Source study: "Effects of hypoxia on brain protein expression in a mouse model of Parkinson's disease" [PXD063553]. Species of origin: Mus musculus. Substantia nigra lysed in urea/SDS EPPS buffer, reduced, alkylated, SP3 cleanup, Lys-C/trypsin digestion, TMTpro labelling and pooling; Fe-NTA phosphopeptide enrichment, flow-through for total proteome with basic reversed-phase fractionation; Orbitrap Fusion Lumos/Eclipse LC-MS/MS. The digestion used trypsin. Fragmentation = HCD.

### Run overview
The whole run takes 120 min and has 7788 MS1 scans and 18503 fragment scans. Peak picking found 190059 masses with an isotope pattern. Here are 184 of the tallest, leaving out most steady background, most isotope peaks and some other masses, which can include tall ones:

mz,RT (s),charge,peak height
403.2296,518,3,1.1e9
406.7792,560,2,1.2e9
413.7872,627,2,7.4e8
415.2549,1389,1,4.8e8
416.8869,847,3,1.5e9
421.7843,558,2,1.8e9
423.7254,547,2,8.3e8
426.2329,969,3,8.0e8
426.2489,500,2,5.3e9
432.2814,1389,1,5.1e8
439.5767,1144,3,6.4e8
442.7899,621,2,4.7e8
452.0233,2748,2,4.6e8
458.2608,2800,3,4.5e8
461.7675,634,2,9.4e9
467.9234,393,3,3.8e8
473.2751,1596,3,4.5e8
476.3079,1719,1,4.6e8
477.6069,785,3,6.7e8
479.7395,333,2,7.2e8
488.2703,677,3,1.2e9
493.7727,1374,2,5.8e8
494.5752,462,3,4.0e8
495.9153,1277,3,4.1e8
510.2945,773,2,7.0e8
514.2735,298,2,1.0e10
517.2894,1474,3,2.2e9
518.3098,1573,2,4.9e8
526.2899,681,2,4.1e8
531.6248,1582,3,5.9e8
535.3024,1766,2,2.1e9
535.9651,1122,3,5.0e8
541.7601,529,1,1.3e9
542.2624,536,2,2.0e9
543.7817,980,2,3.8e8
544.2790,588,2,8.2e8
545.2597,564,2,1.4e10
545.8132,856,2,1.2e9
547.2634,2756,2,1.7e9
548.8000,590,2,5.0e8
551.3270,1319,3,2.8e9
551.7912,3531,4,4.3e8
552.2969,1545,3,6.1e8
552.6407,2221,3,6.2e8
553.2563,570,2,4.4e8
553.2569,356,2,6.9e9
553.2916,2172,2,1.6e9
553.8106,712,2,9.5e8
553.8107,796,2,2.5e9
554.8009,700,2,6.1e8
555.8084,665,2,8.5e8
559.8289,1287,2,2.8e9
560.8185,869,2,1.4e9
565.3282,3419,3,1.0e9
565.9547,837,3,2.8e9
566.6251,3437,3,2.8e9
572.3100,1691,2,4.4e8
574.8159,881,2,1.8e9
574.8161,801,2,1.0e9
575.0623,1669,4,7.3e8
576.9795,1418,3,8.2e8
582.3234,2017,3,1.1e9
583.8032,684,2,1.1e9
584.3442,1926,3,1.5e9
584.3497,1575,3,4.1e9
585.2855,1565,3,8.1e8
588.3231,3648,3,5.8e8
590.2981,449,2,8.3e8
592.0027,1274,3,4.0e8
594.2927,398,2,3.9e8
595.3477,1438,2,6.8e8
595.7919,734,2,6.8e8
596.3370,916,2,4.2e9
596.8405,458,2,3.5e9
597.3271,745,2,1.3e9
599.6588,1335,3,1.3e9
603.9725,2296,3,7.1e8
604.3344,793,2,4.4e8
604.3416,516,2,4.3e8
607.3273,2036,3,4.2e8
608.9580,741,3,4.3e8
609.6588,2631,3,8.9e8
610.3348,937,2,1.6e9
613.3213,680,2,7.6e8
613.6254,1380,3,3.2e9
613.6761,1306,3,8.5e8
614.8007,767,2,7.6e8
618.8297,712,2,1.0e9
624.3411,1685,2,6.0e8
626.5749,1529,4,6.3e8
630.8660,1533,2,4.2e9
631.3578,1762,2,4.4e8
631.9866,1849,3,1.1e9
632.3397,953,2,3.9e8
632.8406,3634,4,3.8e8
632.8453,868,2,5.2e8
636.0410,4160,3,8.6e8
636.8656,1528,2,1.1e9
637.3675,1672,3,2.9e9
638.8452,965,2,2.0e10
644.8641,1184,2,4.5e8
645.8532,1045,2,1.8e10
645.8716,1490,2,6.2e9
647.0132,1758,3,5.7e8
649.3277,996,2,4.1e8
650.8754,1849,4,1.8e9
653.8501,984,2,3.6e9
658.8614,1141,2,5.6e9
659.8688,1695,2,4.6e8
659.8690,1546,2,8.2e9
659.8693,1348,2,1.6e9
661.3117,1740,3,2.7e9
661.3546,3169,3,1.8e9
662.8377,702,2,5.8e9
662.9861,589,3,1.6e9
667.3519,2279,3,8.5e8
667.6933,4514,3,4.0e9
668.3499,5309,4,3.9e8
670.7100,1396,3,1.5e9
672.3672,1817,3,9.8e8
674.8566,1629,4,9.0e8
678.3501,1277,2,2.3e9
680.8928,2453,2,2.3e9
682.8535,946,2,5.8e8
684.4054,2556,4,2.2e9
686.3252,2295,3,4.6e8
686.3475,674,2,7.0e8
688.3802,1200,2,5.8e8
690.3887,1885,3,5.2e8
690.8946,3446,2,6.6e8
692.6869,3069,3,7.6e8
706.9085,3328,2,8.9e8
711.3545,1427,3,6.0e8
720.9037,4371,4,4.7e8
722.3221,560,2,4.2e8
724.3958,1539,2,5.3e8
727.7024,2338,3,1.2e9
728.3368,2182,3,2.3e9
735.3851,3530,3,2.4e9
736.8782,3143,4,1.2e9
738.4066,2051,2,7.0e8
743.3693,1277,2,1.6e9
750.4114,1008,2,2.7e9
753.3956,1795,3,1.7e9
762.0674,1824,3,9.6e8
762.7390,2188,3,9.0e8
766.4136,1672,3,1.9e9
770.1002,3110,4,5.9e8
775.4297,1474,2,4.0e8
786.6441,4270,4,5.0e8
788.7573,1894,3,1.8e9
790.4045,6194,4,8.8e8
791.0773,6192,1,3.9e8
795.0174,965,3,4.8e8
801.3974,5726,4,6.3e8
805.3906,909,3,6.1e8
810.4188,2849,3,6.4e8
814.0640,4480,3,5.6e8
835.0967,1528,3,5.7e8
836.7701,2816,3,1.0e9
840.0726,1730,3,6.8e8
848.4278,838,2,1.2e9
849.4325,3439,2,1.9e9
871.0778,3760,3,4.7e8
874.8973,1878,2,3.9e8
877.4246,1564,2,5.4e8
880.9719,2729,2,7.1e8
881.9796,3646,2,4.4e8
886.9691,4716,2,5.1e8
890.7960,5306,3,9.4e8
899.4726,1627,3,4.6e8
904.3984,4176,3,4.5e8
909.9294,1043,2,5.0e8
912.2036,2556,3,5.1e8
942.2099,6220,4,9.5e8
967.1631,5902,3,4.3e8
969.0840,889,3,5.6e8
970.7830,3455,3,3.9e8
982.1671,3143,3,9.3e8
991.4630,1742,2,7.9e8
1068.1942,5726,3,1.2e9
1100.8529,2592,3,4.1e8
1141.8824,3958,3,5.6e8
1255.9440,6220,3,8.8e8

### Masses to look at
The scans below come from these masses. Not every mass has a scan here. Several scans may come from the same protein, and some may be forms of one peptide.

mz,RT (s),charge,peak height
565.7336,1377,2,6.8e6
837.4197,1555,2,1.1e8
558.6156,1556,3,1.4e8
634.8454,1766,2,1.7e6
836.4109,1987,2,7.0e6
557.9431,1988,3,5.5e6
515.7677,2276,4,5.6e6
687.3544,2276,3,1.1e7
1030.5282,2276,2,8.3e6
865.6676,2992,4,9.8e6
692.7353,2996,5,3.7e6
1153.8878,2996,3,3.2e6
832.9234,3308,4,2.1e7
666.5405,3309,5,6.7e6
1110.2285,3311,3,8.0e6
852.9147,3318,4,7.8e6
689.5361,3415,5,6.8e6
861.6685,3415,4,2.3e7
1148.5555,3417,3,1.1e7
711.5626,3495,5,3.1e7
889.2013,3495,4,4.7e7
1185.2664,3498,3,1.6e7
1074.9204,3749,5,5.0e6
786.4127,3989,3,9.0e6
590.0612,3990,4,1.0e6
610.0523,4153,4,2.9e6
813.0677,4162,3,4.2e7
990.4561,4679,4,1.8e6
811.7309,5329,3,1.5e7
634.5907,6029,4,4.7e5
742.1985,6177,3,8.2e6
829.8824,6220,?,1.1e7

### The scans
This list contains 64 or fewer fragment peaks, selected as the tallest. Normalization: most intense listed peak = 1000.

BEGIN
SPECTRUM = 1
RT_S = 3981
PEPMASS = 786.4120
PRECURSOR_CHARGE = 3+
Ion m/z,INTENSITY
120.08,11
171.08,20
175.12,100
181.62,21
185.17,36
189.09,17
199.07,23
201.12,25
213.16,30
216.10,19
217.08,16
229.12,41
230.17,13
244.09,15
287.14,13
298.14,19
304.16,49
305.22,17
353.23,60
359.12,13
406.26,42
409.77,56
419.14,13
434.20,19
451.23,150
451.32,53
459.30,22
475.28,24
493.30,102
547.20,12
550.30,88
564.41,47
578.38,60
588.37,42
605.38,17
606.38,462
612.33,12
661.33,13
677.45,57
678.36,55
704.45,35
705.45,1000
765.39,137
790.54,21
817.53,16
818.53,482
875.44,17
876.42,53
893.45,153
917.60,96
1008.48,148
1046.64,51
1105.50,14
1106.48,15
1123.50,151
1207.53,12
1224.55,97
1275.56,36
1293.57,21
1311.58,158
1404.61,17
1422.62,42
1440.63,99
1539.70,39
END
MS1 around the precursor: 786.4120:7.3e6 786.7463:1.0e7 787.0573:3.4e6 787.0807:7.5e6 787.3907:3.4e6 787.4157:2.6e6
Best hit: [TMTpro]-TSLVIVESTDDQSQVFER
Conf.: 99%
Peak assignments: Imm-F = 120.08, internal ST-H2O = 171.08, y1+ = 175.12, internal LV-CO = 185.17, internal ST = 189.09, internal ES-H2O = 199.07, internal SL = 201.12, internal LV = 213.16, internal QS = 216.10, internal ES = 217.08, internal VE = 229.12, internal DQ = 244.09, y2-NH3+ = 287.14, y2+ = 304.16, tag ion = 305.22, internal DDQ = 359.12, b1+ = 406.26, internal STDD = 419.14, y3-NH3+ = 434.20, y3+ = 451.23, b2-H2O+ = 475.28, b2+ = 493.30, y4+ = 550.30, a3+ = 578.38, b3-H2O+ = 588.37, b3+ = 606.38, y5-NH3+ = 661.33, a4+ = 677.45, y5+ = 678.36, b4+ = 705.45, y6+ = 765.39, a5+ = 790.54, b5+ = 818.53, y7-H2O+ = 875.44, y15++ = 876.42, y7+ = 893.45, b6+ = 917.60, y8+ = 1008.48, b7+ = 1046.64, y9-H2O+ = 1105.50, y9-NH3+ = 1106.48, y9+ = 1123.50, y10-NH3+ = 1207.53, y10+ = 1224.55, y11-H2O+ = 1293.57, y11+ = 1311.58, y12-H2O+ = 1422.62, y12+ = 1440.63, y13+ = 1539.70

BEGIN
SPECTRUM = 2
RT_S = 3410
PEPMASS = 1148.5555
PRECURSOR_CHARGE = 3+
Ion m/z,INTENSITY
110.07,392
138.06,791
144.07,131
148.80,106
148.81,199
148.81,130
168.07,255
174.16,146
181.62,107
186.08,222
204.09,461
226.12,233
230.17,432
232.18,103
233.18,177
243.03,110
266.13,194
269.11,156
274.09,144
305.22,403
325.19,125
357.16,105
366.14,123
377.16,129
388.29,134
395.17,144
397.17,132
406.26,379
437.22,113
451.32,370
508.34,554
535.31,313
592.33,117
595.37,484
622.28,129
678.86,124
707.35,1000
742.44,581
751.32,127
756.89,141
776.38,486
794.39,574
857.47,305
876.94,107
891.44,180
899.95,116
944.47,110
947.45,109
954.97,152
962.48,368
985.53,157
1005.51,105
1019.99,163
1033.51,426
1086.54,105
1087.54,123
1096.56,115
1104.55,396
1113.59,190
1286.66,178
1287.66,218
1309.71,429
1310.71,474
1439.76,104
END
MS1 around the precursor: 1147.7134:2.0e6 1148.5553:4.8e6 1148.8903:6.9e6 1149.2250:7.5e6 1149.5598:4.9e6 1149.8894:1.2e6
Best hit: [TMTpro]-TEGDSPAAALS[Phospho]PQMHQEPVQQDFSGK[TMTpro]
Conf.: 99%
Peak assignments: Imm-H = 110.07, internal PQ = 226.12, internal HQ = 266.13, internal MH = 269.11, tag ion = 305.22, internal PVQ = 325.19, internal PQM = 357.16, internal HQE-H2O = 377.16, internal HQE = 395.17, internal QMH = 397.17, b1+ = 406.26, y1+ = 451.32, y2+ = 508.34, b2+ = 535.31, b3+ = 592.33, y3+ = 595.37, internal PQMHQ = 622.28, b4+ = 707.35, y4+ = 742.44, internal PQMHQE = 751.32, b5-H2O+ = 776.38, b5+ = 794.39, y5+ = 857.47, b6+ = 891.44, b7-H2O+ = 944.47, b7+ = 962.48, y6+ = 985.53, b8+ = 1033.51, b9-H2O+ = 1086.54, b9-H2O+ M+1 = 1087.54, y7-NH3+ = 1096.56, b9+ = 1104.55, y7+ = 1113.59, b11-H3PO4+ = 1286.66, b11-H3PO4+ M+1 = 1287.66, y9+ = 1309.71, y9+ M+1 = 1310.71

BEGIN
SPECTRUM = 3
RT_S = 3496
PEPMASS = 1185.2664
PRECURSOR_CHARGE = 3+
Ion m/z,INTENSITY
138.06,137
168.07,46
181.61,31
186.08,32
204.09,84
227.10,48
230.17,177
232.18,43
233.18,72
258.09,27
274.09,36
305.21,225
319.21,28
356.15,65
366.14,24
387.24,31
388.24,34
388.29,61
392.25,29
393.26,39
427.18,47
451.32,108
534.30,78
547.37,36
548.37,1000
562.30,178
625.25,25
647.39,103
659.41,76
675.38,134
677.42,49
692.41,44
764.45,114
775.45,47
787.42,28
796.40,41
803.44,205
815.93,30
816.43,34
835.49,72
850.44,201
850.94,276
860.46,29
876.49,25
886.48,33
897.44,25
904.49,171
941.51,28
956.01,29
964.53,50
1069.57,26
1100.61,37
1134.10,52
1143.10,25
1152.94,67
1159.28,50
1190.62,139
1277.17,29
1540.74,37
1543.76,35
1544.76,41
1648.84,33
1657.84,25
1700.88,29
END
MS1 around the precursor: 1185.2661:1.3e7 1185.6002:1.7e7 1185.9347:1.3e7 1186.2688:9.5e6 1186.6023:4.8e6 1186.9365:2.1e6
Best hit: [TMTpro]-PC[Carbamidomethyl]LQTPVTSERGS[Phospho]PIVQEPEEASEPK[TMTpro]
Conf.: 98%
Peak assignments: internal EP = 227.10, tag ion = 305.21, internal EPE = 356.15, internal PEEA = 427.18, y1+ = 451.32, a2+ = 534.30, y2+ = 548.37, b2+ = 562.30, a3+ = 647.39, y3-H2O+ = 659.41, b3+ = 675.38, y3+ = 677.42, y4+ = 764.45, a4+ = 775.45, b11++ = 787.42, b4+ = 803.44, b12++ = 815.93, b12++ M+1 = 816.43, y5+ = 835.49, b13-H3PO4++ = 850.44, b13-H3PO4++ M+1 = 850.94, a5+ = 876.49, b5-H2O+ = 886.48, b5+ = 904.49, y6+ = 964.53, b7+ = 1100.61, y8+ = 1190.62

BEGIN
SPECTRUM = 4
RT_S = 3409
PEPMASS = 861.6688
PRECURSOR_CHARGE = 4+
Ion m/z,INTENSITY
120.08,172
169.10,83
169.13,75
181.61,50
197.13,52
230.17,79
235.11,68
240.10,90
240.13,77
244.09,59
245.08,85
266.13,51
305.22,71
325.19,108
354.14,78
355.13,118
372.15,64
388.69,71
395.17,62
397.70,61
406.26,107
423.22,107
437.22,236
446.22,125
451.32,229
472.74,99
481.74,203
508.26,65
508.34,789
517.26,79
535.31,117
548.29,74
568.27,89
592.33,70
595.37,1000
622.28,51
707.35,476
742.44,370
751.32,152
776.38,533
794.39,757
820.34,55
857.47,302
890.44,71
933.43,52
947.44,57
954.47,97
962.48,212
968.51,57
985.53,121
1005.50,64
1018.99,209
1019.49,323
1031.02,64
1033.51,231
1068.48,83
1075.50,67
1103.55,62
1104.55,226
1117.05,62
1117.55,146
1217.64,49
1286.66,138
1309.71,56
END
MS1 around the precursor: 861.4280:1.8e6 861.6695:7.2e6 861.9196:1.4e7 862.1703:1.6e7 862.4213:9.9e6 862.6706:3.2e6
Same neutral mass as scan 2, at another charge and at about the same time. Recurring here: scan 2's b9+, y1+, y2+, y3+, y4+, y5+, y6+ and y9+.
Best hit: [TMTpro]-TEGDSPAAALS[Phospho]PQMHQEPVQQDFSGK[TMTpro]
Conf.: 99%
Peak assignments: Imm-F = 120.08, internal PA = 169.10, internal PV-CO = 169.13, internal PV = 197.13, internal FS = 235.11, internal PAA = 240.13, internal QD = 244.09, internal HQ = 266.13, tag ion = 305.22, internal PVQ = 325.19, internal QQD = 372.15, internal HQE = 395.17, b1+ = 406.26, y1+ = 451.32, y2+ = 508.34, b2+ = 535.31, y7-H2O++ = 548.29, internal PVQQD = 568.27, b3+ = 592.33, y3+ = 595.37, internal PQMHQ = 622.28, b4+ = 707.35, y4+ = 742.44, internal PQMHQE = 751.32, b5-H2O+ = 776.38, b5+ = 794.39, y5+ = 857.47, b15-H3PO4++ = 890.44, b16-H3PO4++ = 954.47, b7+ = 962.48, y6-NH3+ = 968.51, y6+ = 985.53, b17-H3PO4++ = 1018.99, b17-H3PO4++ M+1 = 1019.49, b8+ = 1033.51, b9+ = 1104.55, b19-H3PO4++ = 1117.05, b19-H3PO4++ M+1 = 1117.55, b10+ = 1217.64, b11-H3PO4+ = 1286.66, y9+ = 1309.71

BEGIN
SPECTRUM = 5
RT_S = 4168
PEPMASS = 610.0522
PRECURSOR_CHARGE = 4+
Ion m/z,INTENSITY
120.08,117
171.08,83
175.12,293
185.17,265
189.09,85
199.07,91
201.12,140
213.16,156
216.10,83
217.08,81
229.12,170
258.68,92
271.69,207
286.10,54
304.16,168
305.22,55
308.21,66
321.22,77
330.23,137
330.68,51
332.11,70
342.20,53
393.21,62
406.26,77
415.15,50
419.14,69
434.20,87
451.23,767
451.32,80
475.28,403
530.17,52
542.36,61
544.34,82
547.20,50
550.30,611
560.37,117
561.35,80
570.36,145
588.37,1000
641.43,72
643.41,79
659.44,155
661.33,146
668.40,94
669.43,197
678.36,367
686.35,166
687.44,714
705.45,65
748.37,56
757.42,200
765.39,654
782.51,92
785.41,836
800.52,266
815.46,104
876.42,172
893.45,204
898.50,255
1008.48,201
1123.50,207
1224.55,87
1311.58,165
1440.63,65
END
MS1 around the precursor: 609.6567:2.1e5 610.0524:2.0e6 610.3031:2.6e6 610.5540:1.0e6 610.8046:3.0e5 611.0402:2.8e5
Against scan 1, this peptide measures about 79.97 Da heavier. Shared peaks include that scan's y6+, y7+, y8+, y9+, y10+, y11+, y12+ and y15++. Shifted by that mass: that scan's b3+ to 686.35, b4+ to 785.41, b5+ to 898.50.
Best hit: [TMTpro]-TS[Phospho]LVIVESTDDQSQVFER
Conf.: 98%
Peak assignments: Imm-F = 120.08, internal ST-H2O = 171.08, y1+ = 175.12, internal LV-CO = 185.17, internal ST = 189.09, internal ES-H2O = 199.07, internal VE-CO = 201.12, internal LV = 213.16, internal QS = 216.10, internal ES = 217.08, internal VE = 229.12, y2+ = 304.16, tag ion = 305.22, y5-H2O++ = 330.68, internal TDD = 332.11, internal IVE = 342.20, b1+ = 406.26, internal STDD = 419.14, y3-NH3+ = 434.20, y3+ = 451.23, b2-H3PO4+ = 475.28, y4+ = 550.30, b3-H3PO4+ = 588.37, y5-NH3+ = 661.33, y5+ = 678.36, b3+ = 686.35, b4-H3PO4+ = 687.44, y6-NH3+ = 748.37, a4+ = 757.42, y6+ = 765.39, b4+ = 785.41, b5-H3PO4+ = 800.52, y15++ = 876.42, y7+ = 893.45, b5+ = 898.50, y8+ = 1008.48, y9+ = 1123.50, y10+ = 1224.55, y11+ = 1311.58, y12+ = 1440.63

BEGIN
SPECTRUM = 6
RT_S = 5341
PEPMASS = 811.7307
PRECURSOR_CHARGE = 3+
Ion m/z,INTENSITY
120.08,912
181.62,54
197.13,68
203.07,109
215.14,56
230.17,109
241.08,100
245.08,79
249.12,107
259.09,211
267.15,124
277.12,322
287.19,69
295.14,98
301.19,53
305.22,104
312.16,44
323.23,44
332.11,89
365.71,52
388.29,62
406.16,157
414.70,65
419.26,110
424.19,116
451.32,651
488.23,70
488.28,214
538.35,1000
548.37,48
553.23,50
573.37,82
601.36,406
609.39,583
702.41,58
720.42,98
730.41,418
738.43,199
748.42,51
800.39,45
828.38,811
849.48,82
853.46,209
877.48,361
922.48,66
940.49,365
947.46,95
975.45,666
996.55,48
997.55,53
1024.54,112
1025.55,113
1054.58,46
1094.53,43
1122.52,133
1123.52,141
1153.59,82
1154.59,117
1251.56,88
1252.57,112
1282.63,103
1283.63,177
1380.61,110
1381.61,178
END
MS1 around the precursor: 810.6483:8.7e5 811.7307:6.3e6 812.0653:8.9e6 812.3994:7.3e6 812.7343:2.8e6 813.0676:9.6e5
Best hit: [TMTpro]-NS[Phospho]IEFFEEISDEASK[TMTpro]
Conf.: 99%
Peak assignments: Imm-F = 120.08, internal SD = 203.07, internal EE-H2O = 241.08, internal DE = 245.08, internal EF-CO = 249.12, internal EE = 259.09, internal FF-CO = 267.15, internal EF = 277.12, internal FF = 295.14, tag ion = 305.22, internal SDE = 332.11, internal FEE = 406.16, b1+ = 419.26, internal EFF = 424.19, y1+ = 451.32, b2-H3PO4+ = 488.28, y2+ = 538.35, internal EFFE = 553.23, b3-H3PO4+ = 601.36, y3+ = 609.39, y4-H2O+ = 720.42, b4-H3PO4+ = 730.41, y4+ = 738.43, a4+ = 800.39, b4+ = 828.38, y5+ = 853.46, b5-H3PO4+ = 877.48, y6-H2O+ = 922.48, y6+ = 940.49, a5+ = 947.46, b5+ = 975.45, b6-H3PO4+ = 1024.54, b6-H3PO4+ M+1 = 1025.55, a6+ = 1094.53, b6+ = 1122.52, b6+ M+1 = 1123.52, b7-H3PO4+ = 1153.59, b7-H3PO4+ M+1 = 1154.59, b7+ = 1251.56, b7+ M+1 = 1252.57, b8-H3PO4+ = 1282.63, b8+ = 1380.61, b8+ M+1 = 1381.61

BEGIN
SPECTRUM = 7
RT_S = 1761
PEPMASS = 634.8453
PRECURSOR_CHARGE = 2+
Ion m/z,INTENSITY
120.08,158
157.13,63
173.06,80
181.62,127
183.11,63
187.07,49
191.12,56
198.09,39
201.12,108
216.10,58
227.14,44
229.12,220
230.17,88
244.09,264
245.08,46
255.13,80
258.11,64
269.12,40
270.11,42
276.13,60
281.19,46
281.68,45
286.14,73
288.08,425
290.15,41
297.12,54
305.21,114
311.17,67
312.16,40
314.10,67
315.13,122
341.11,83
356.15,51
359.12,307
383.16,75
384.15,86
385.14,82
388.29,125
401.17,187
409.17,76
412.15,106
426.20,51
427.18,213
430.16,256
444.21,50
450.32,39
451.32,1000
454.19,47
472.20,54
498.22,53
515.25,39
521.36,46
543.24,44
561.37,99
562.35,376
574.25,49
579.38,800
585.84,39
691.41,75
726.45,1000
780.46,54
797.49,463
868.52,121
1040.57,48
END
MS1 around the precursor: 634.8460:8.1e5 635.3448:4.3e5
Best hit: LDGDAAFQK[TMTpro]
Conf.: 99%
Peak assignments: Imm-F = 120.08, internal DG = 173.06, internal DA = 187.07, a2+ = 201.12, b2+ = 229.12, internal GDA = 244.09, internal DAA = 258.11, internal FQ = 276.13, b3+ = 286.14, internal DGD = 288.08, internal AAF = 290.15, tag ion = 305.21, internal GDAA = 315.13, internal DGDA = 359.12, b4-H2O+ = 383.16, b4+ = 401.17, a5+ = 444.21, y1+ = 451.32, b5-H2O+ = 454.19, b5+ = 472.20, a6+ = 515.25, b6+ = 543.24, y2-H2O+ = 561.37, y2-NH3+ = 562.35, y2+ = 579.38, y3+ = 726.45, y4-NH3+ = 780.46, y4+ = 797.49, y5+ = 868.52, y7+ = 1040.57

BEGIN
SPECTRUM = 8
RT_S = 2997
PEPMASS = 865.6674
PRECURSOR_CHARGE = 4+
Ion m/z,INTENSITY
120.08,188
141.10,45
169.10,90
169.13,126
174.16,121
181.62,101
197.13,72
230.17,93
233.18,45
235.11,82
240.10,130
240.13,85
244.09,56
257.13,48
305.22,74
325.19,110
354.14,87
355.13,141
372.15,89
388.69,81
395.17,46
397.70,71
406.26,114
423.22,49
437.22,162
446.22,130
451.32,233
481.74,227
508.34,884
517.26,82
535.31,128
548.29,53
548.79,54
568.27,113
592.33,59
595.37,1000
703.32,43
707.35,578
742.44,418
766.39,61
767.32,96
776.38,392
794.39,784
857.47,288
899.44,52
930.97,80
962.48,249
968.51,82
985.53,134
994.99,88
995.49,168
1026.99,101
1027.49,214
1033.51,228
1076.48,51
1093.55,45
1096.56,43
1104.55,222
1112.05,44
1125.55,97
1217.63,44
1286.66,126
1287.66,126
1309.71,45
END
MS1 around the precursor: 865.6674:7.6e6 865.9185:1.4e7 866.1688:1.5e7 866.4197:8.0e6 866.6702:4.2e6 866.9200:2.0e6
Against scan 4, the neutral mass is about 15.99 Da heavier. Shared peaks include scan 4's b10+, y1+, y2+, y3+, y4+, y5+, y6+ and y9+.
Best hit: [TMTpro]-TEGDSPAAALS[Phospho]PQM[Oxidation]HQEPVQQDFSGK[TMTpro]
Conf.: 99%
Peak assignments: Imm-F = 120.08, internal PA-CO = 141.10, internal PA = 169.10, internal PV-CO = 169.13, internal PV = 197.13, internal FS = 235.11, internal PAA = 240.13, internal QD = 244.09, internal QQ = 257.13, tag ion = 305.22, internal PVQ = 325.19, internal QQD = 372.15, internal HQE = 395.17, b1+ = 406.26, y1+ = 451.32, y2+ = 508.34, b2+ = 535.31, y7-H2O++ = 548.29, y7-H2O++ M+1 = 548.79, internal PVQQD = 568.27, b3+ = 592.33, y3+ = 595.37, b4+ = 707.35, y4+ = 742.44, a5+ = 766.39, internal PQM[Oxidation]HQE = 767.32, b5-H2O+ = 776.38, b5+ = 794.39, y5+ = 857.47, b7+ = 962.48, y6-NH3+ = 968.51, y6+ = 985.53, b17-H3PO4++ = 1026.99, b17-H3PO4++ M+1 = 1027.49, b8+ = 1033.51, y7-NH3+ = 1096.56, b9+ = 1104.55, b10+ = 1217.63, b11-H3PO4+ = 1286.66, b11-H3PO4+ M+1 = 1287.66, y9+ = 1309.71

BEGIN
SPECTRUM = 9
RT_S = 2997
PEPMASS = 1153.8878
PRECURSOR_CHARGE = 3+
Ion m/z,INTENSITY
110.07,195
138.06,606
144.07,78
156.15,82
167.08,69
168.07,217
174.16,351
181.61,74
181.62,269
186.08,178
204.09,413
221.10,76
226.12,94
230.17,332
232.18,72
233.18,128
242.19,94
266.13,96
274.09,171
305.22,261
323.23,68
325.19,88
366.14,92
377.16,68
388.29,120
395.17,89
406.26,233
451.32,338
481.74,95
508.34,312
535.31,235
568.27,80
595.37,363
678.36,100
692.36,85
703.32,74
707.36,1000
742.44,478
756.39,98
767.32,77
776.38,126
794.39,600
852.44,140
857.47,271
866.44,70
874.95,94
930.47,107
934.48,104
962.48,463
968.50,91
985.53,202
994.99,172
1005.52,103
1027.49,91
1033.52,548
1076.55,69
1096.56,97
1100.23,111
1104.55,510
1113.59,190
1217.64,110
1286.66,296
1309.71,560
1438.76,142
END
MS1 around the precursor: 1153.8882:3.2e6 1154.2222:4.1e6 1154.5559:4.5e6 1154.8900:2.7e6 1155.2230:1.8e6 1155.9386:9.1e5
Same neutral mass as scan 8, in a different charge state and at about the same time. Shared peaks include scan 8's b10+, y1+, y2+, y3+, y4+, y5+, y6+ and y9+.
Best hit: [TMTpro]-TEGDSPAAALS[Phospho]PQM[Oxidation]HQEPVQQDFSGK[TMTpro]
Conf.: 99%
Peak assignments: Imm-H = 110.07, internal PQ = 226.12, internal HQ = 266.13, tag ion = 305.22, internal PVQ = 325.19, internal HQE-H2O = 377.16, internal HQE = 395.17, b1+ = 406.26, y1+ = 451.32, y2+ = 508.34, b2+ = 535.31, internal PVQQD = 568.27, y3+ = 595.37, b4+ = 707.36, y4+ = 742.44, internal PQM[Oxidation]HQE = 767.32, b5-H2O+ = 776.38, b5+ = 794.39, y12++ = 852.44, y5+ = 857.47, a7+ = 934.48, b7+ = 962.48, y6-NH3+ = 968.50, y6+ = 985.53, a8+ = 1005.52, b8+ = 1033.52, a9+ = 1076.55, y7-NH3+ = 1096.56, b9+ = 1104.55, y7+ = 1113.59, b10+ = 1217.64, b11-H3PO4+ = 1286.66, y9+ = 1309.71, y10+ = 1438.76

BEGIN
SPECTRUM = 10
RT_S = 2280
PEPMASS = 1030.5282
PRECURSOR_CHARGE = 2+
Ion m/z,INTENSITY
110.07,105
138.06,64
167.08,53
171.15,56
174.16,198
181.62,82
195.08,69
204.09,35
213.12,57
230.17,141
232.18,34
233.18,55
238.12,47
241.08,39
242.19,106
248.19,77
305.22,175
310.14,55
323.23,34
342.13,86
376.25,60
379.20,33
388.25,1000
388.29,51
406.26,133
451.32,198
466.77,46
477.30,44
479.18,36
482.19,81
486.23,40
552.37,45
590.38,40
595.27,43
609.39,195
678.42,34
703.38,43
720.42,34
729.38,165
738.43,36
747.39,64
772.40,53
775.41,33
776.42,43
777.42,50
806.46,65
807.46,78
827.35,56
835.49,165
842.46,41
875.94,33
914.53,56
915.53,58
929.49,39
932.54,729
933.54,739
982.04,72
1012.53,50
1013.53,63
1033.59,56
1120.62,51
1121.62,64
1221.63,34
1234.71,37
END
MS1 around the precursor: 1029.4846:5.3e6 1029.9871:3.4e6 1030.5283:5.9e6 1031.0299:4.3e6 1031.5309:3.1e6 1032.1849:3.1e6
Best hit: [TMTpro]-T[Phospho]PEDISTPPEGTK[TMTpro]
Conf.: 99%
Peak assignments: tag ion = 305.22, internal PED = 342.13, y1+ = 451.32, y6++ = 466.77, b1+ = 486.23, y2+ = 552.37, y3+ = 609.39, y4-H2O+ = 720.42, b4-H3PO4+ = 729.38, y4+ = 738.43, b4+ = 827.35, y5+ = 835.49, b5-H3PO4+ = 842.46, y6-H2O+ = 914.53, y6-H2O+ M+1 = 915.53, b6-H3PO4+ = 929.49, y6+ = 932.54, y6+ M+1 = 933.54, y7+ = 1033.59, y8+ = 1120.62, y8+ M+1 = 1121.62

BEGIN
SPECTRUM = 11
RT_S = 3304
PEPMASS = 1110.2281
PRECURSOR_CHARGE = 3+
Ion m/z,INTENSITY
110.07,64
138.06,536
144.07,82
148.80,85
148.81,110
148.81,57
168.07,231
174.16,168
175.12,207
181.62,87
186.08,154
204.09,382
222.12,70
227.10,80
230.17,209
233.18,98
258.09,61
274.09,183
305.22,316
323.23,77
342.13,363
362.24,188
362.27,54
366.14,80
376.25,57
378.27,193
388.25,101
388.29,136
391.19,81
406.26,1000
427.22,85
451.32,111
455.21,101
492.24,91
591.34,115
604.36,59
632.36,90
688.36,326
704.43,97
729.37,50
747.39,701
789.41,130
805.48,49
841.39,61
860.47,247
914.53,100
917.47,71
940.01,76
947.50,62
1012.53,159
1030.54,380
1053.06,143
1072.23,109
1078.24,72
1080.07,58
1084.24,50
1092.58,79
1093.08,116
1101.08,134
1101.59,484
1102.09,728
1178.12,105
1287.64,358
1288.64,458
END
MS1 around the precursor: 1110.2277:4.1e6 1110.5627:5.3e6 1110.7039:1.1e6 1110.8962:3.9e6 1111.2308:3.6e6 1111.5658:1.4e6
Best hit: [TMTpro]-TPEDIST[Phospho]PPEGTK[TMTpro]PC[Carbamidomethyl]LQTPVTSER
Conf.: 95%
Peak assignments: y1+ = 175.12, tag ion = 305.22, internal PED = 342.13, a1+ = 378.27, y3+ = 391.19, b1+ = 406.26, internal PEDI = 455.21, y4+ = 492.24, a3+ = 604.36, b3+ = 632.36, y6+ = 688.36, b4-H2O+ = 729.37, b4+ = 747.39, y7+ = 789.41, b5+ = 860.47, internal PPEGTK[TMTpro] = 914.53, y8+ = 917.47, b6+ = 947.50, y17-NH3++ = 1092.58, y17-NH3++ M+1 = 1093.08, y17++ = 1101.08, y11+ = 1287.64, y11+ M+1 = 1288.64

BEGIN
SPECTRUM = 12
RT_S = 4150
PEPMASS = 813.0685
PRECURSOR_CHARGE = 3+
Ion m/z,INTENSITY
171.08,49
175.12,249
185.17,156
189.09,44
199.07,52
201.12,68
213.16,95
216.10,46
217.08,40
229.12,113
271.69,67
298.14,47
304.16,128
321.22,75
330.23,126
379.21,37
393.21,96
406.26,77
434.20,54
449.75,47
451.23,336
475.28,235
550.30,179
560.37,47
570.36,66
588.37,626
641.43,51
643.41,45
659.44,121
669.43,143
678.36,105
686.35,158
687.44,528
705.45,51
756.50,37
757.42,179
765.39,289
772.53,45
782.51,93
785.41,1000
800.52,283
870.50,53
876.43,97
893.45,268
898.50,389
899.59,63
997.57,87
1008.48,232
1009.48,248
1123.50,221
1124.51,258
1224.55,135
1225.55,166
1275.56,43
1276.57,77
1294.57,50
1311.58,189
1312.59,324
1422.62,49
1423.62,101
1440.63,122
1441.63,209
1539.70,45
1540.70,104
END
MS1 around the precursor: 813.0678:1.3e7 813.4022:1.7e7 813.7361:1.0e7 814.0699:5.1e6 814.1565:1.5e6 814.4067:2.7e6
The same neutral mass as scan 5, at another charge and at about the same time. The peaks in common include scan 5's y6+, y7+, y8+, y9+, y10+, y11+, y12+ and y15++.
Best hit: [TMTpro]-TS[Phospho]LVIVESTDDQSQVFER
Conf.: 98%
Peak assignments: internal ST-H2O = 171.08, y1+ = 175.12, internal LV-CO = 185.17, internal ST = 189.09, internal ES-H2O = 199.07, internal VE-CO = 201.12, internal LV = 213.16, internal QS = 216.10, internal ES = 217.08, internal VE = 229.12, y2+ = 304.16, b1+ = 406.26, y3-NH3+ = 434.20, y3+ = 451.23, b2-H3PO4+ = 475.28, y4+ = 550.30, b3-H3PO4+ = 588.37, y5+ = 678.36, b3+ = 686.35, b4-H3PO4+ = 687.44, a4+ = 757.42, y6+ = 765.39, b4+ = 785.41, b5-H3PO4+ = 800.52, a5+ = 870.50, y15++ = 876.43, y7+ = 893.45, b5+ = 898.50, b6-H3PO4+ = 899.59, b6+ = 997.57, y8+ = 1008.48, y8+ M+1 = 1009.48, y9+ = 1123.50, y9+ M+1 = 1124.51, y10+ = 1224.55, y10+ M+1 = 1225.55, y11+ = 1311.58, y12-H2O+ = 1422.62, y12+ = 1440.63, y12+ M+1 = 1441.63, y13+ = 1539.70

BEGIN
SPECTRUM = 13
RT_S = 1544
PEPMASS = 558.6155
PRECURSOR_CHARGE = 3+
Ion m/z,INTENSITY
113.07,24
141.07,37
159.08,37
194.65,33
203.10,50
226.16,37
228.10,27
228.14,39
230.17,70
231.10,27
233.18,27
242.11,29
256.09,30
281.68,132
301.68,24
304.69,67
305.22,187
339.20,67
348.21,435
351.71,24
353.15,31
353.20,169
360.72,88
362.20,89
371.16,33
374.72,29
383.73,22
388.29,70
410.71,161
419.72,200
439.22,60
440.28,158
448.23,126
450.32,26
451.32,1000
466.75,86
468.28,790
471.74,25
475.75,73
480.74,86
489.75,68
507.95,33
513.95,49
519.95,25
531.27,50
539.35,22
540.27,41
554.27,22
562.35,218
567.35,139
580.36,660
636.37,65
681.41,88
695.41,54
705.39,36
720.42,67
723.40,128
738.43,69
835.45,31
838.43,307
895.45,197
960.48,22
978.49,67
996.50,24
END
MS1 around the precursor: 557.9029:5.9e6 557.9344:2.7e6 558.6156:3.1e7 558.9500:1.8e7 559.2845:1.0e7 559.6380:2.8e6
Best hit: [TMTpro]-YVS[Phospho]SDGTEK[TMTpro]
Conf.: 65%
Alternatives: [TMTpro]-YVSS[Phospho]DGTEK[TMTpro] (30%)
These differ only in where the modification sits.
Peak assignments for the first candidate: internal GT-H2O = 141.07, internal GT = 159.08, internal TE-CO = 203.10, y1++ = 226.16, internal TE = 231.10, y2-H2O++ = 281.68, tag ion = 305.22, y4-H2O++ = 360.72, a1+ = 440.28, y1+ = 451.32, b1+ = 468.28, a2+ = 539.35, y2-H2O+ = 562.35, b2+ = 567.35, y2+ = 580.36, b3-H3PO4+ = 636.37, y3+ = 681.41, y4-H2O+ = 720.42, b4-H3PO4+ = 723.40, y4+ = 738.43, y5-H2O+ = 835.45, b5-H3PO4+ = 838.43, b6-H3PO4+ = 895.45, b7-H3PO4+ = 996.50

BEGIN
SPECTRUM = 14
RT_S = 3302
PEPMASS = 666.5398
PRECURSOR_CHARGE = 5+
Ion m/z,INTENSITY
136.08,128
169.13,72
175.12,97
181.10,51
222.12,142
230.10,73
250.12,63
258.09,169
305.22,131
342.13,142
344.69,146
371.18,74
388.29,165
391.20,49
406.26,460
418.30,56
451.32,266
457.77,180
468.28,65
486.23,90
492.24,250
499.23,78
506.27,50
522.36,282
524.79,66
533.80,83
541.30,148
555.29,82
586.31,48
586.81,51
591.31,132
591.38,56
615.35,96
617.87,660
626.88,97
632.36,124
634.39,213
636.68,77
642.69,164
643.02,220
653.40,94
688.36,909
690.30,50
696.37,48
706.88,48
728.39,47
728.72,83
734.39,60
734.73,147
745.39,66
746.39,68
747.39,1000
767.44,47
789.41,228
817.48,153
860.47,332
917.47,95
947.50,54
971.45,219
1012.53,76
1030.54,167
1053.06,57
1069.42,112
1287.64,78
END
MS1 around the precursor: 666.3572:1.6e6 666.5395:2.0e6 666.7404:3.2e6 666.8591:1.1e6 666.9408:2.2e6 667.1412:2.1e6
Same neutral mass as scan 11, at another charge and at about the same time. Recurring here: scan 11's b6+, y1+, y3+, y4+, y6+, y7+, y8+ and y11+.
Best hit: [TMTpro]-TPEDIST[Phospho]PPEGTK[TMTpro]PC[Carbamidomethyl]LQTPVTSER
Conf.: 90%
Alternatives: [TMTpro]-TPEDISTPPEGT[Phospho]K[TMTpro]PC[Carbamidomethyl]LQTPVTSER (5%)
These differ only in where the modification sits.
Peak assignments for the first candidate: y1+ = 175.12, internal PC[Carbamidomethyl]-CO = 230.10, internal PC[Carbamidomethyl] = 258.09, tag ion = 305.22, internal PED = 342.13, y6++ = 344.69, internal PC[Carbamidomethyl]L = 371.18, y3+ = 391.20, b1+ = 406.26, y4+ = 492.24, internal PC[Carbamidomethyl]LQ = 499.23, y5+ = 591.31, internal GTK[TMTpro] = 591.38, b3+ = 632.36, y6+ = 688.36, y17+++ = 734.39, y17+++ M+1 = 734.73, b4+ = 747.39, y7+ = 789.41, internal PEGTK[TMTpro] = 817.48, b5+ = 860.47, y8+ = 917.47, b6+ = 947.50, y11+ = 1287.64

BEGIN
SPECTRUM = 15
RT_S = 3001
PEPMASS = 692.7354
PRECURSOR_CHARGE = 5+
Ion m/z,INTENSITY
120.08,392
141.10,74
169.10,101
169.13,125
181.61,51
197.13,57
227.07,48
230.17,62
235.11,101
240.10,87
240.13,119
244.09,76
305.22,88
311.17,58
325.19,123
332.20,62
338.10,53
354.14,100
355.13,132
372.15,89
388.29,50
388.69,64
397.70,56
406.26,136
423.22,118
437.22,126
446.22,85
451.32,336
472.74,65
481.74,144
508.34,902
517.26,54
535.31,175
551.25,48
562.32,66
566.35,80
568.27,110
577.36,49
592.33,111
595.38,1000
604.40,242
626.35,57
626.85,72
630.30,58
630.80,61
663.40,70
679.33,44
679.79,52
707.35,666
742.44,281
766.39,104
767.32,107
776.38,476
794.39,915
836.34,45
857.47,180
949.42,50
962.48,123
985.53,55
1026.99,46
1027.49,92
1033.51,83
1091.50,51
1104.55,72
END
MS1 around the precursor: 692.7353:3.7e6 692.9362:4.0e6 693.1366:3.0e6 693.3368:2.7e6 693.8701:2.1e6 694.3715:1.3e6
Same neutral mass as scan 8, at another charge and at about the same time. The peaks in common include scan 8's b8+, b9+, y1+, y2+, y3+, y4+, y5+ and y6+.
Best hit: [TMTpro]-TEGDSPAAALS[Phospho]PQM[Oxidation]HQEPVQQDFSGK[TMTpro]
Conf.: 99%
Peak assignments: Imm-F = 120.08, internal PA-CO = 141.10, internal PA = 169.10, internal PV-CO = 169.13, internal PV = 197.13, internal FS = 235.11, internal PAA = 240.13, internal QD = 244.09, tag ion = 305.22, internal PAAA = 311.17, internal PVQ = 325.19, internal QQD = 372.15, b1+ = 406.26, y1+ = 451.32, y2+ = 508.34, b2+ = 535.31, internal PVQQD = 568.27, y3-H2O+ = 577.36, b3+ = 592.33, y3+ = 595.38, b4+ = 707.35, y4+ = 742.44, a5+ = 766.39, internal PQM[Oxidation]HQE = 767.32, b5-H2O+ = 776.38, b5+ = 794.39, y5+ = 857.47, b7+ = 962.48, y6+ = 985.53, b17-H3PO4++ = 1026.99, b17-H3PO4++ M+1 = 1027.49, b8+ = 1033.51, b9+ = 1104.55

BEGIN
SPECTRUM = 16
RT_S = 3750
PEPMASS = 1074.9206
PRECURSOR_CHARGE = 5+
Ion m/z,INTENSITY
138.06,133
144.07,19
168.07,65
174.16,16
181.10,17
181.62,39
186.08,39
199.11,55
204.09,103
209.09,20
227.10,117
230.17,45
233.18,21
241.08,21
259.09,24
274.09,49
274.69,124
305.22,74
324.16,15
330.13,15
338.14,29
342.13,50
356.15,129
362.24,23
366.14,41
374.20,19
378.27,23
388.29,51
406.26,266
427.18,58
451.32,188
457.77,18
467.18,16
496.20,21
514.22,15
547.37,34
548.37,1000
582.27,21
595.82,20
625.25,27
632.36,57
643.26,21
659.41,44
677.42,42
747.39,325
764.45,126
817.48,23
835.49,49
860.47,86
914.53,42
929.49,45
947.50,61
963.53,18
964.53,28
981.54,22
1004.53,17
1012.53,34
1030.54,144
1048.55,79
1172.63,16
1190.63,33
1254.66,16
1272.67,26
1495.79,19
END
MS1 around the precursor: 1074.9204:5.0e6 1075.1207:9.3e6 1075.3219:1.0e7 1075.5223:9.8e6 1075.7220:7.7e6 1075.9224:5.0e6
Best hit: [TMTpro]-TPEDISTPPEGTK[TMTpro]PC[Carbamidomethyl]LQT[Phospho]PVTS[Phospho]ERGS[Phospho]PIVQEPEEASEPK[TMTpro]
Conf.: 45%
Alternatives: [TMTpro]-TPEDISTPPEGTK[TMTpro]PC[Carbamidomethyl]LQT[Phospho]PVT[Phospho]SERGS[Phospho]PIVQEPEEASEPK[TMTpro] (20%); [TMTpro]-TPEDISTPPEGTK[TMTpro]PC[Carbamidomethyl]LQTPVT[Phospho]S[Phospho]ERGS[Phospho]PIVQEPEEASEPK[TMTpro] (10%)
These differ only in where the modification sits.
Peak assignments for the first candidate: internal TP-H2O = 181.10, internal TP = 199.11, internal PE-H2O = 209.09, internal PE = 227.10, internal EE-H2O = 241.08, internal EE = 259.09, y2++ = 274.69, tag ion = 305.22, internal PPE = 324.16, internal EEA = 330.13, internal EPE-H2O = 338.14, internal PED = 342.13, internal EPE = 356.15, a1+ = 378.27, b1+ = 406.26, internal PEEA = 427.18, y1+ = 451.32, internal PEEAS = 514.22, y2+ = 548.37, y8++ = 595.82, b3+ = 632.36, internal PEEASE = 643.26, y3-H2O+ = 659.41, y3+ = 677.42, b4+ = 747.39, y4+ = 764.45, y5-H2O+ = 817.48, y5+ = 835.49, b5+ = 860.47, internal PPEGTK[TMTpro] = 914.53, b6-H2O+ = 929.49, b6+ = 947.50, y6+ = 964.53, b13++ = 981.54, b7-H2O+ = 1030.54, b7+ = 1048.55, y8-H2O+ = 1172.63, y8+ = 1190.63

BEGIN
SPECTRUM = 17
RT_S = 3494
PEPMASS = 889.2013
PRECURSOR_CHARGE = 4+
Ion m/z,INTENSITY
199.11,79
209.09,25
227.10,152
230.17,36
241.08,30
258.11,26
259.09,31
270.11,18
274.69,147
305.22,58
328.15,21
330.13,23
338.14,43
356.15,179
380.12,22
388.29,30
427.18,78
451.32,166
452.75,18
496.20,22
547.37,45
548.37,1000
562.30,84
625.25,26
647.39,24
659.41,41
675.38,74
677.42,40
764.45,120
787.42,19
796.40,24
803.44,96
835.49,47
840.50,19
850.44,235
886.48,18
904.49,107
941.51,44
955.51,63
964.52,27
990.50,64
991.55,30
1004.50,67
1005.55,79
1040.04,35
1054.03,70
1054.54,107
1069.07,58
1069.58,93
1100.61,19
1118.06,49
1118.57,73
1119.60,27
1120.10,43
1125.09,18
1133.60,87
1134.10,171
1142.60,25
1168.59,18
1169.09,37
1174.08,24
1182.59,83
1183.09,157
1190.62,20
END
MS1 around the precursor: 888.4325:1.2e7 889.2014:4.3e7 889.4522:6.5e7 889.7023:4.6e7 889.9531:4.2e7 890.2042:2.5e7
The same neutral mass as scan 3, in a different charge state and at about the same time. Shared peaks include scan 3's b11++, y1+, y2+, y3+, y4+, y5+, y6+ and y8+.
Best hit: [TMTpro]-PC[Carbamidomethyl]LQTPVTSERGS[Phospho]PIVQEPEEASEPK[TMTpro]
Conf.: 95%
Peak assignments: internal TP = 199.11, internal EP-H2O = 209.09, internal EP = 227.10, internal EE-H2O = 241.08, internal QE = 258.11, internal EE = 259.09, y2++ = 274.69, tag ion = 305.22, internal EEA = 330.13, internal EPE-H2O = 338.14, internal EPE = 356.15, internal PEEA = 427.18, y1+ = 451.32, y2+ = 548.37, b2+ = 562.30, a3+ = 647.39, y3-H2O+ = 659.41, b3+ = 675.38, y3+ = 677.42, y4+ = 764.45, b11++ = 787.42, b4+ = 803.44, y5+ = 835.49, b13-H3PO4++ = 850.44, b5-H2O+ = 886.48, b5+ = 904.49, b15-H3PO4++ = 955.51, y6+ = 964.52, b15++ = 1004.50, b16++ = 1054.03, b16++ M+1 = 1054.54, b17-H3PO4++ = 1069.07, b17-H3PO4++ M+1 = 1069.58, b7+ = 1100.61, b17++ = 1118.06, b17++ M+1 = 1118.57, b18-H3PO4++ = 1133.60, b18-H3PO4++ M+1 = 1134.10, b18-NH3++ = 1174.08, b18++ = 1182.59, b18++ M+1 = 1183.09, y8+ = 1190.62

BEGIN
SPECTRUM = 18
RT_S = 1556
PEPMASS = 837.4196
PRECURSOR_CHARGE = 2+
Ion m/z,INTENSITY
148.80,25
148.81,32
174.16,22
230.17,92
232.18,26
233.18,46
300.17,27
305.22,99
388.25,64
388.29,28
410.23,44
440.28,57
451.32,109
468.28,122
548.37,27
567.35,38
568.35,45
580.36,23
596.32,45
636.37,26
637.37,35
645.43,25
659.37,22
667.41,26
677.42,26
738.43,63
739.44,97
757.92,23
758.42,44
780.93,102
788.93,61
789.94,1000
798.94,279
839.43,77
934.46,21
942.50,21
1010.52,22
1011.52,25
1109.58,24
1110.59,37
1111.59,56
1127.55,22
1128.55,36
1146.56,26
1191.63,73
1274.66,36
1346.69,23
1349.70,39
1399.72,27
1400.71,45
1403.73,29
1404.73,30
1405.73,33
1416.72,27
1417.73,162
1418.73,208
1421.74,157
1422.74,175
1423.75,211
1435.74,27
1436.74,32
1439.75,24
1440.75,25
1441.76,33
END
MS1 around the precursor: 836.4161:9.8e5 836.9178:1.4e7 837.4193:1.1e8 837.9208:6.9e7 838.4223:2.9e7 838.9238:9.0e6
Best hit: [TMTpro]-YVS[Phospho]SDGTEK[TMTpro]
Conf.: 65%
Alternatives: [TMTpro]-YVSS[Phospho]DGTEK[TMTpro] (20%)
These differ only in where the modification sits.
Peak assignments for the first candidate: tag ion = 305.22, a1+ = 440.28, y1+ = 451.32, b1+ = 468.28, b2+ = 567.35, y2+ = 580.36, b3-H3PO4+ = 636.37, y4+ = 738.43

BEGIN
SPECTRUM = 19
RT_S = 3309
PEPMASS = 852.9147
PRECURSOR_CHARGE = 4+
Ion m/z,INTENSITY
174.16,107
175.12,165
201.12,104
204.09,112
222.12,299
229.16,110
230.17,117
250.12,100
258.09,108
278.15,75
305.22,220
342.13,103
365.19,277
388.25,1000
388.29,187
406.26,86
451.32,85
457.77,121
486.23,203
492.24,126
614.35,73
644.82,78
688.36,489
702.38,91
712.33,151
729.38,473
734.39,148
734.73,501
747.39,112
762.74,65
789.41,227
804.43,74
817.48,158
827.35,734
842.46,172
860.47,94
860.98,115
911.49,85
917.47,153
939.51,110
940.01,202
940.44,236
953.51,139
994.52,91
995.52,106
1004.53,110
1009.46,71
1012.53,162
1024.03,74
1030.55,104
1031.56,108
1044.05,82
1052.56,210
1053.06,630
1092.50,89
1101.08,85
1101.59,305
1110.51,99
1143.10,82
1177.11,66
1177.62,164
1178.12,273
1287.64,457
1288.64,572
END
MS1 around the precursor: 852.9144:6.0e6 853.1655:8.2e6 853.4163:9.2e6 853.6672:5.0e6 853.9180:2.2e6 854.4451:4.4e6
Compared with scan 14, the neutral mass is about 79.97 Da heavier. Recurring here: that scan's y1+, y4+, y6+, y7+, y8+, y11+ and y17+++. Shifted by that mass: scan 14's b1+ to 486.23, b3+ to 712.33, b4+ to 827.35, b5+ to 940.44.
Best hit: [TMTpro]-T[Phospho]PEDIST[Phospho]PPEGTK[TMTpro]PC[Carbamidomethyl]LQTPVTSER
Conf.: 55%
Alternatives: [TMTpro]-T[Phospho]PEDIS[Phospho]TPPEGTK[TMTpro]PC[Carbamidomethyl]LQTPVTSER (45%)
These differ only in where the modification sits.
Peak assignments for the first candidate: y1+ = 175.12, internal IS = 201.12, internal PC[Carbamidomethyl] = 258.09, tag ion = 305.22, internal PED = 342.13, b1+ = 486.23, y4+ = 492.24, b3-H3PO4+ = 614.35, y6+ = 688.36, b3+ = 712.33, b4-H3PO4+ = 729.38, y17+++ = 734.39, y7+ = 789.41, internal PEGTK[TMTpro] = 817.48, b4+ = 827.35, b5-H3PO4+ = 842.46, y12++ = 860.47, y12++ M+1 = 860.98, y8+ = 917.47, y14++ = 939.51, y14++ M+1 = 940.01, b5+ = 940.44, y15-NH3++ = 995.52, b6-H2O+ = 1009.46, y9+ = 1030.55, y9+ M+1 = 1031.56, y16-NH3++ = 1044.05, y16++ = 1052.56, y17++ = 1101.08, b7-H3PO4+ = 1110.51, y11+ = 1287.64, y11+ M+1 = 1288.64

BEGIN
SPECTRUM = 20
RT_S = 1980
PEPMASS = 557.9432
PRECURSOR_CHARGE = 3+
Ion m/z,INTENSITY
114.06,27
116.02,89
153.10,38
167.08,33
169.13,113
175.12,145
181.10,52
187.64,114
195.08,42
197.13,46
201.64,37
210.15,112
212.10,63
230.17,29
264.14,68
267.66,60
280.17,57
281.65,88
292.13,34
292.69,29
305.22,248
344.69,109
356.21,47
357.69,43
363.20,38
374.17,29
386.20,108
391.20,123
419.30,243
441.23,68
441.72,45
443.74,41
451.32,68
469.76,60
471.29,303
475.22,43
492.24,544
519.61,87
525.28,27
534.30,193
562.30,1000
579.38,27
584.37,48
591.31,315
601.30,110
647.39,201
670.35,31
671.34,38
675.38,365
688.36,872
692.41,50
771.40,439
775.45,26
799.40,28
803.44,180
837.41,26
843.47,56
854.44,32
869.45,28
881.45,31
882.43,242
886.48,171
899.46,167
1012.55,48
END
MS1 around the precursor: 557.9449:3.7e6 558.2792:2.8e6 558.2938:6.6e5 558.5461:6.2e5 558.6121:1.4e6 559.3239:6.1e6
Relative to scan 11, this peptide measures about 1656.85 Da lighter. The peaks in common include scan 11's y1+, y3+, y4+ and y6+.
Best hit: [TMTpro]-PC[Carbamidomethyl]LQT[Phospho]PVTSER
Conf.: 99%
Peak assignments: internal PV-CO = 169.13, y1+ = 175.12, internal PV = 197.13, tag ion = 305.22, y6++ = 344.69, y3-NH3+ = 374.17, y7-H3PO4++ = 386.20, y3+ = 391.20, y4-NH3+ = 475.22, y4+ = 492.24, parent-H3PO4+++ = 525.28, a2+ = 534.30, b2+ = 562.30, y5+ = 591.31, a3+ = 647.39, y6-H2O+ = 670.35, y6-NH3+ = 671.34, b3+ = 675.38, y6+ = 688.36, y7-H3PO4+ = 771.40, a4+ = 775.45, b4+ = 803.44, b5-H3PO4+ = 886.48, y8-H3PO4+ = 899.46, y9-H3PO4+ = 1012.55

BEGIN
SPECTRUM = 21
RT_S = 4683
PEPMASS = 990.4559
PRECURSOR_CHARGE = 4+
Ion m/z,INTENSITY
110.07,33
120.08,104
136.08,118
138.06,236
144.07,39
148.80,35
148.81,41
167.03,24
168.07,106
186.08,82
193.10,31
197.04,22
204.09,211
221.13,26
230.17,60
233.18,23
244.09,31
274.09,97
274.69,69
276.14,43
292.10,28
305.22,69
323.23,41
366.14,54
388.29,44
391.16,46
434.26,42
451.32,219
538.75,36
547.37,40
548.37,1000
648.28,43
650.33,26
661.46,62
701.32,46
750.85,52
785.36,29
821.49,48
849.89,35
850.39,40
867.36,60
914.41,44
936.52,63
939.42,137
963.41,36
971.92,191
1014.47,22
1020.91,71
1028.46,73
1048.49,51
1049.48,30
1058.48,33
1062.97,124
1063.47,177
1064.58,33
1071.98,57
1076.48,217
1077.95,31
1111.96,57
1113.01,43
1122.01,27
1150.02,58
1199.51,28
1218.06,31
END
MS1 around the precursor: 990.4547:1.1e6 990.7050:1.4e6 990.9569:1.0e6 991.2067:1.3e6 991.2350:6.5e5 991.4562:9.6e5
Best hit: [TMTpro]-ESESSDHPPMVS[Phospho]EEDISVGYSTFQDC[Carbamidomethyl]LPK[TMTpro]
Conf.: 99%
Peak assignments: Imm-H = 110.07, Imm-F = 120.08, Imm-Y = 136.08, internal QD = 244.09, y2++ = 274.69, internal FQ = 276.14, tag ion = 305.22, internal FQD = 391.16, b1+ = 434.26, y1+ = 451.32, b7++ = 538.75, y2+ = 548.37, b3+ = 650.33, y3+ = 661.46, b10++ = 701.32, b11++ = 750.85, b12-H3PO4++ = 785.36, y4+ = 821.49, b13-H3PO4++ = 849.89, b13-H3PO4++ M+1 = 850.39, b14-H3PO4++ = 914.41, y5+ = 936.52, b6+ = 939.42, b15-H3PO4++ = 971.92, b15++ = 1020.91, b16-H3PO4++ = 1028.46, a7+ = 1048.49, b7-H2O+ = 1058.48, y6+ = 1064.58, b17-H3PO4++ = 1071.98, b7+ = 1076.48, b17-H2O++ = 1111.96, b19-H3PO4++ = 1150.02

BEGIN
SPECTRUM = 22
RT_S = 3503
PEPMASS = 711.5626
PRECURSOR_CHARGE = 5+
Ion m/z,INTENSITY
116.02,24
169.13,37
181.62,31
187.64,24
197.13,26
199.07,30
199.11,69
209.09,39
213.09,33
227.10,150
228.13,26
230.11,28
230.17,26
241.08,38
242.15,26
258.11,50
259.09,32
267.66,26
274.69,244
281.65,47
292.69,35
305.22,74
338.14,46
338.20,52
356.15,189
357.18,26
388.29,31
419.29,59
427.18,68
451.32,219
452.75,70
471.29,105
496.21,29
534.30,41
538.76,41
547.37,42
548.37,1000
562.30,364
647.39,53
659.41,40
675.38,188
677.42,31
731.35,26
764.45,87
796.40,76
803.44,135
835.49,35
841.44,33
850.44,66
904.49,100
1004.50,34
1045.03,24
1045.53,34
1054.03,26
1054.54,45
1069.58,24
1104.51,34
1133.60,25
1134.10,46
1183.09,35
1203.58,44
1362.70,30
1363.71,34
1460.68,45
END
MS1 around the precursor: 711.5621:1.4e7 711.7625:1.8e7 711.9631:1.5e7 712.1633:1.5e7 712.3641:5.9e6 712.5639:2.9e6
The same neutral mass as scan 17, in a different charge state and at about the same time. The peaks in common include that scan's b15++, b16++, y1+, y2+, y2++, y3+, y4+ and y5+.
Best hit: [TMTpro]-PC[Carbamidomethyl]LQTPVTSERGS[Phospho]PIVQEPEEASEPK[TMTpro]
Conf.: 75%
Alternatives: [TMTpro]-PC[Carbamidomethyl]LQTPVTS[Phospho]ERGSPIVQEPEEASEPK[TMTpro] (15%); [TMTpro]-PC[Carbamidomethyl]LQTPVT[Phospho]SERGSPIVQEPEEASEPK[TMTpro] (10%)
These differ only in where the modification sits.
Peak assignments for the first candidate: internal PV-CO = 169.13, internal PV = 197.13, internal TP = 199.11, internal EP-H2O = 209.09, internal EP = 227.10, internal VQ = 228.13, internal QT = 230.11, internal EE-H2O = 241.08, internal LQ = 242.15, internal QE = 258.11, internal EE = 259.09, y2++ = 274.69, tag ion = 305.22, internal EPE-H2O = 338.14, internal EPE = 356.15, internal VQE = 357.18, internal PEEA = 427.18, y1+ = 451.32, a2+ = 534.30, y2+ = 548.37, b2+ = 562.30, a3+ = 647.39, y3-H2O+ = 659.41, b3+ = 675.38, y3+ = 677.42, y4+ = 764.45, b4+ = 803.44, y5+ = 835.49, b13-H3PO4++ = 850.44, b5+ = 904.49, b15++ = 1004.50, b16-H2O++ = 1045.03, b16-NH3++ = 1045.53, b16++ = 1054.03, b16++ M+1 = 1054.54, b18-H3PO4++ = 1133.60, b18-H3PO4++ M+1 = 1134.10

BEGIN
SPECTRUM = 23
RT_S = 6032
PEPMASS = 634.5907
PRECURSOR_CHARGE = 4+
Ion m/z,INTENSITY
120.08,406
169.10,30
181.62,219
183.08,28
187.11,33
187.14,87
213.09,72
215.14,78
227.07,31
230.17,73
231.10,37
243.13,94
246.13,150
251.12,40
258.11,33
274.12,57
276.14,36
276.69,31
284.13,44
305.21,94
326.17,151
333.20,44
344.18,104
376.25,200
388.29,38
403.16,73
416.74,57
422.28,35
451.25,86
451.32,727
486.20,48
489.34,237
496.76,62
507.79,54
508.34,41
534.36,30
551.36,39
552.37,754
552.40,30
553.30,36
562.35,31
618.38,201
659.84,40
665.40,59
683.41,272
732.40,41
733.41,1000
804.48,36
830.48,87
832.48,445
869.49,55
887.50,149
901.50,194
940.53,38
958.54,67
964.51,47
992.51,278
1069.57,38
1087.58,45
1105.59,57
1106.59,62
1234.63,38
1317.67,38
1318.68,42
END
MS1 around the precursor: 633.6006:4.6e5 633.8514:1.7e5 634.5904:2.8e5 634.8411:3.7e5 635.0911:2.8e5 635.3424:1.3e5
Best hit: [TMTpro]-ALEDVC[Carbamidomethyl]IETIEAGFMTK[TMTpro]
Conf.: 99%
Peak assignments: Imm-F = 120.08, internal TI-CO = 187.14, internal ET-H2O = 213.09, internal TI = 215.14, internal ET = 231.10, internal LE = 243.13, internal C[Carbamidomethyl]I-CO = 246.13, internal EAG = 258.11, internal C[Carbamidomethyl]I = 274.12, internal AGF = 276.14, y2++ = 276.69, tag ion = 305.21, internal IET-H2O = 326.17, y3-H2O++ = 333.20, internal IET = 344.18, b1+ = 376.25, internal C[Carbamidomethyl]IE = 403.16, y1+ = 451.32, b2+ = 489.34, y2-H2O+ = 534.36, y2+ = 552.37, b3+ = 618.38, y3-H2O+ = 665.40, y3+ = 683.41, b4+ = 733.41, a5+ = 804.48, y4+ = 830.48, b5+ = 832.48, y5-H2O+ = 869.49, y5+ = 887.50, y6-H2O+ = 940.53, y6+ = 958.54, a6+ = 964.51, b6+ = 992.51, y7-H2O+ = 1069.57, y7+ = 1087.58, b7+ = 1105.59, b7+ M+1 = 1106.59, b8+ = 1234.63, b9-H2O+ = 1317.67, b9-H2O+ M+1 = 1318.68

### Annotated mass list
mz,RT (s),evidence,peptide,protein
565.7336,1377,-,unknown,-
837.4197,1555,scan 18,[TMTpro]-YVS[Phospho]SDGTEK[TMTpro] (site uncertain),Ank2
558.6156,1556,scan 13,[TMTpro]-YVS[Phospho]SDGTEK[TMTpro] (site uncertain),Ank2
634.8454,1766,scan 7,LDGDAAFQK[TMTpro],Ank2
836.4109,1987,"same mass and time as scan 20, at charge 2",[TMTpro]-PC[Carbamidomethyl]LQT[Phospho]PVTSER,Ank2
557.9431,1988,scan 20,[TMTpro]-PC[Carbamidomethyl]LQT[Phospho]PVTSER,Ank2
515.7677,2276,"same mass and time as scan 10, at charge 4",[TMTpro]-T[Phospho]PEDISTPPEGTK[TMTpro],Ank2
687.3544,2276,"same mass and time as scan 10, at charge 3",[TMTpro]-T[Phospho]PEDISTPPEGTK[TMTpro],Ank2
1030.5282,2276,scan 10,[TMTpro]-T[Phospho]PEDISTPPEGTK[TMTpro],Ank2
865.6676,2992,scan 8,[TMTpro]-TEGDSPAAALS[Phospho]PQM[Oxidation]HQEPVQQDFSGK[TMTpro],Ank2
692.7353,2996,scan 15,[TMTpro]-TEGDSPAAALS[Phospho]PQM[Oxidation]HQEPVQQDFSGK[TMTpro],Ank2
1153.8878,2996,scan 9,[TMTpro]-TEGDSPAAALS[Phospho]PQM[Oxidation]HQEPVQQDFSGK[TMTpro],Ank2
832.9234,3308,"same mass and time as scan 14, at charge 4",[TMTpro]-TPEDIST[Phospho]PPEGTK[TMTpro]PC[Carbamidomethyl]LQTPVTSER (site uncertain),Ank2
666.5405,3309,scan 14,[TMTpro]-TPEDIST[Phospho]PPEGTK[TMTpro]PC[Carbamidomethyl]LQTPVTSER (site uncertain),Ank2
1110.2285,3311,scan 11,[TMTpro]-TPEDIST[Phospho]PPEGTK[TMTpro]PC[Carbamidomethyl]LQTPVTSER,Ank2
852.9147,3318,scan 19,[TMTpro]-T[Phospho]PEDIST[Phospho]PPEGTK[TMTpro]PC[Carbamidomethyl]LQTPVTSER (site uncertain),Ank2
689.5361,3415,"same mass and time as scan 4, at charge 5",[TMTpro]-TEGDSPAAALS[Phospho]PQMHQEPVQQDFSGK[TMTpro],Ank2
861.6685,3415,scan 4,[TMTpro]-TEGDSPAAALS[Phospho]PQMHQEPVQQDFSGK[TMTpro],Ank2
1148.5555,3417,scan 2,[TMTpro]-TEGDSPAAALS[Phospho]PQMHQEPVQQDFSGK[TMTpro],Ank2
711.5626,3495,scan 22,[TMTpro]-PC[Carbamidomethyl]LQTPVTSERGS[Phospho]PIVQEPEEASEPK[TMTpro] (site uncertain),Ank2
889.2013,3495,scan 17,[TMTpro]-PC[Carbamidomethyl]LQTPVTSERGS[Phospho]PIVQEPEEASEPK[TMTpro],Ank2
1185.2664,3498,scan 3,[TMTpro]-PC[Carbamidomethyl]LQTPVTSERGS[Phospho]PIVQEPEEASEPK[TMTpro],Ank2
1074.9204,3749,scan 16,[TMTpro]-TPEDISTPPEGTK[TMTpro]PC[Carbamidomethyl]LQT[Phospho]PVTS[Phospho]ERGS[Phospho]PIVQEPEEASEPK[TMTpro] (only a guess),"Ank2, if the peptide is right"
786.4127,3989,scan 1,[TMTpro]-TSLVIVESTDDQSQVFER,Ank2
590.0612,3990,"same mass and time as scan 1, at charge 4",[TMTpro]-TSLVIVESTDDQSQVFER,Ank2
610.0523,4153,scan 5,[TMTpro]-TS[Phospho]LVIVESTDDQSQVFER,Ank2
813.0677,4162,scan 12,[TMTpro]-TS[Phospho]LVIVESTDDQSQVFER,Ank2
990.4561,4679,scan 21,[TMTpro]-ESESSDHPPMVS[Phospho]EEDISVGYSTFQDC[Carbamidomethyl]LPK[TMTpro],Ank2
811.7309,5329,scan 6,[TMTpro]-NS[Phospho]IEFFEEISDEASK[TMTpro],Ank2
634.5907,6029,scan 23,[TMTpro]-ALEDVC[Carbamidomethyl]IETIEAGFMTK[TMTpro],Idh1
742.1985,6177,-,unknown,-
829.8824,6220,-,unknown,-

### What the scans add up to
- Scans 1, 2, 3, 4, 5, 6, 7, 8, 9, 10, 11, 12, 13, 14, 15, 17, 18, 19, 20, 21 and 22: 10 peptides of Ankyrin-2 (Ank2, Q8C8R3). These scans cover residues 3426-3440, 3653-3707, 3739-3777, 3785-3811 and 3848-3856 of its 3898 residues. Scan 16 may belong here too.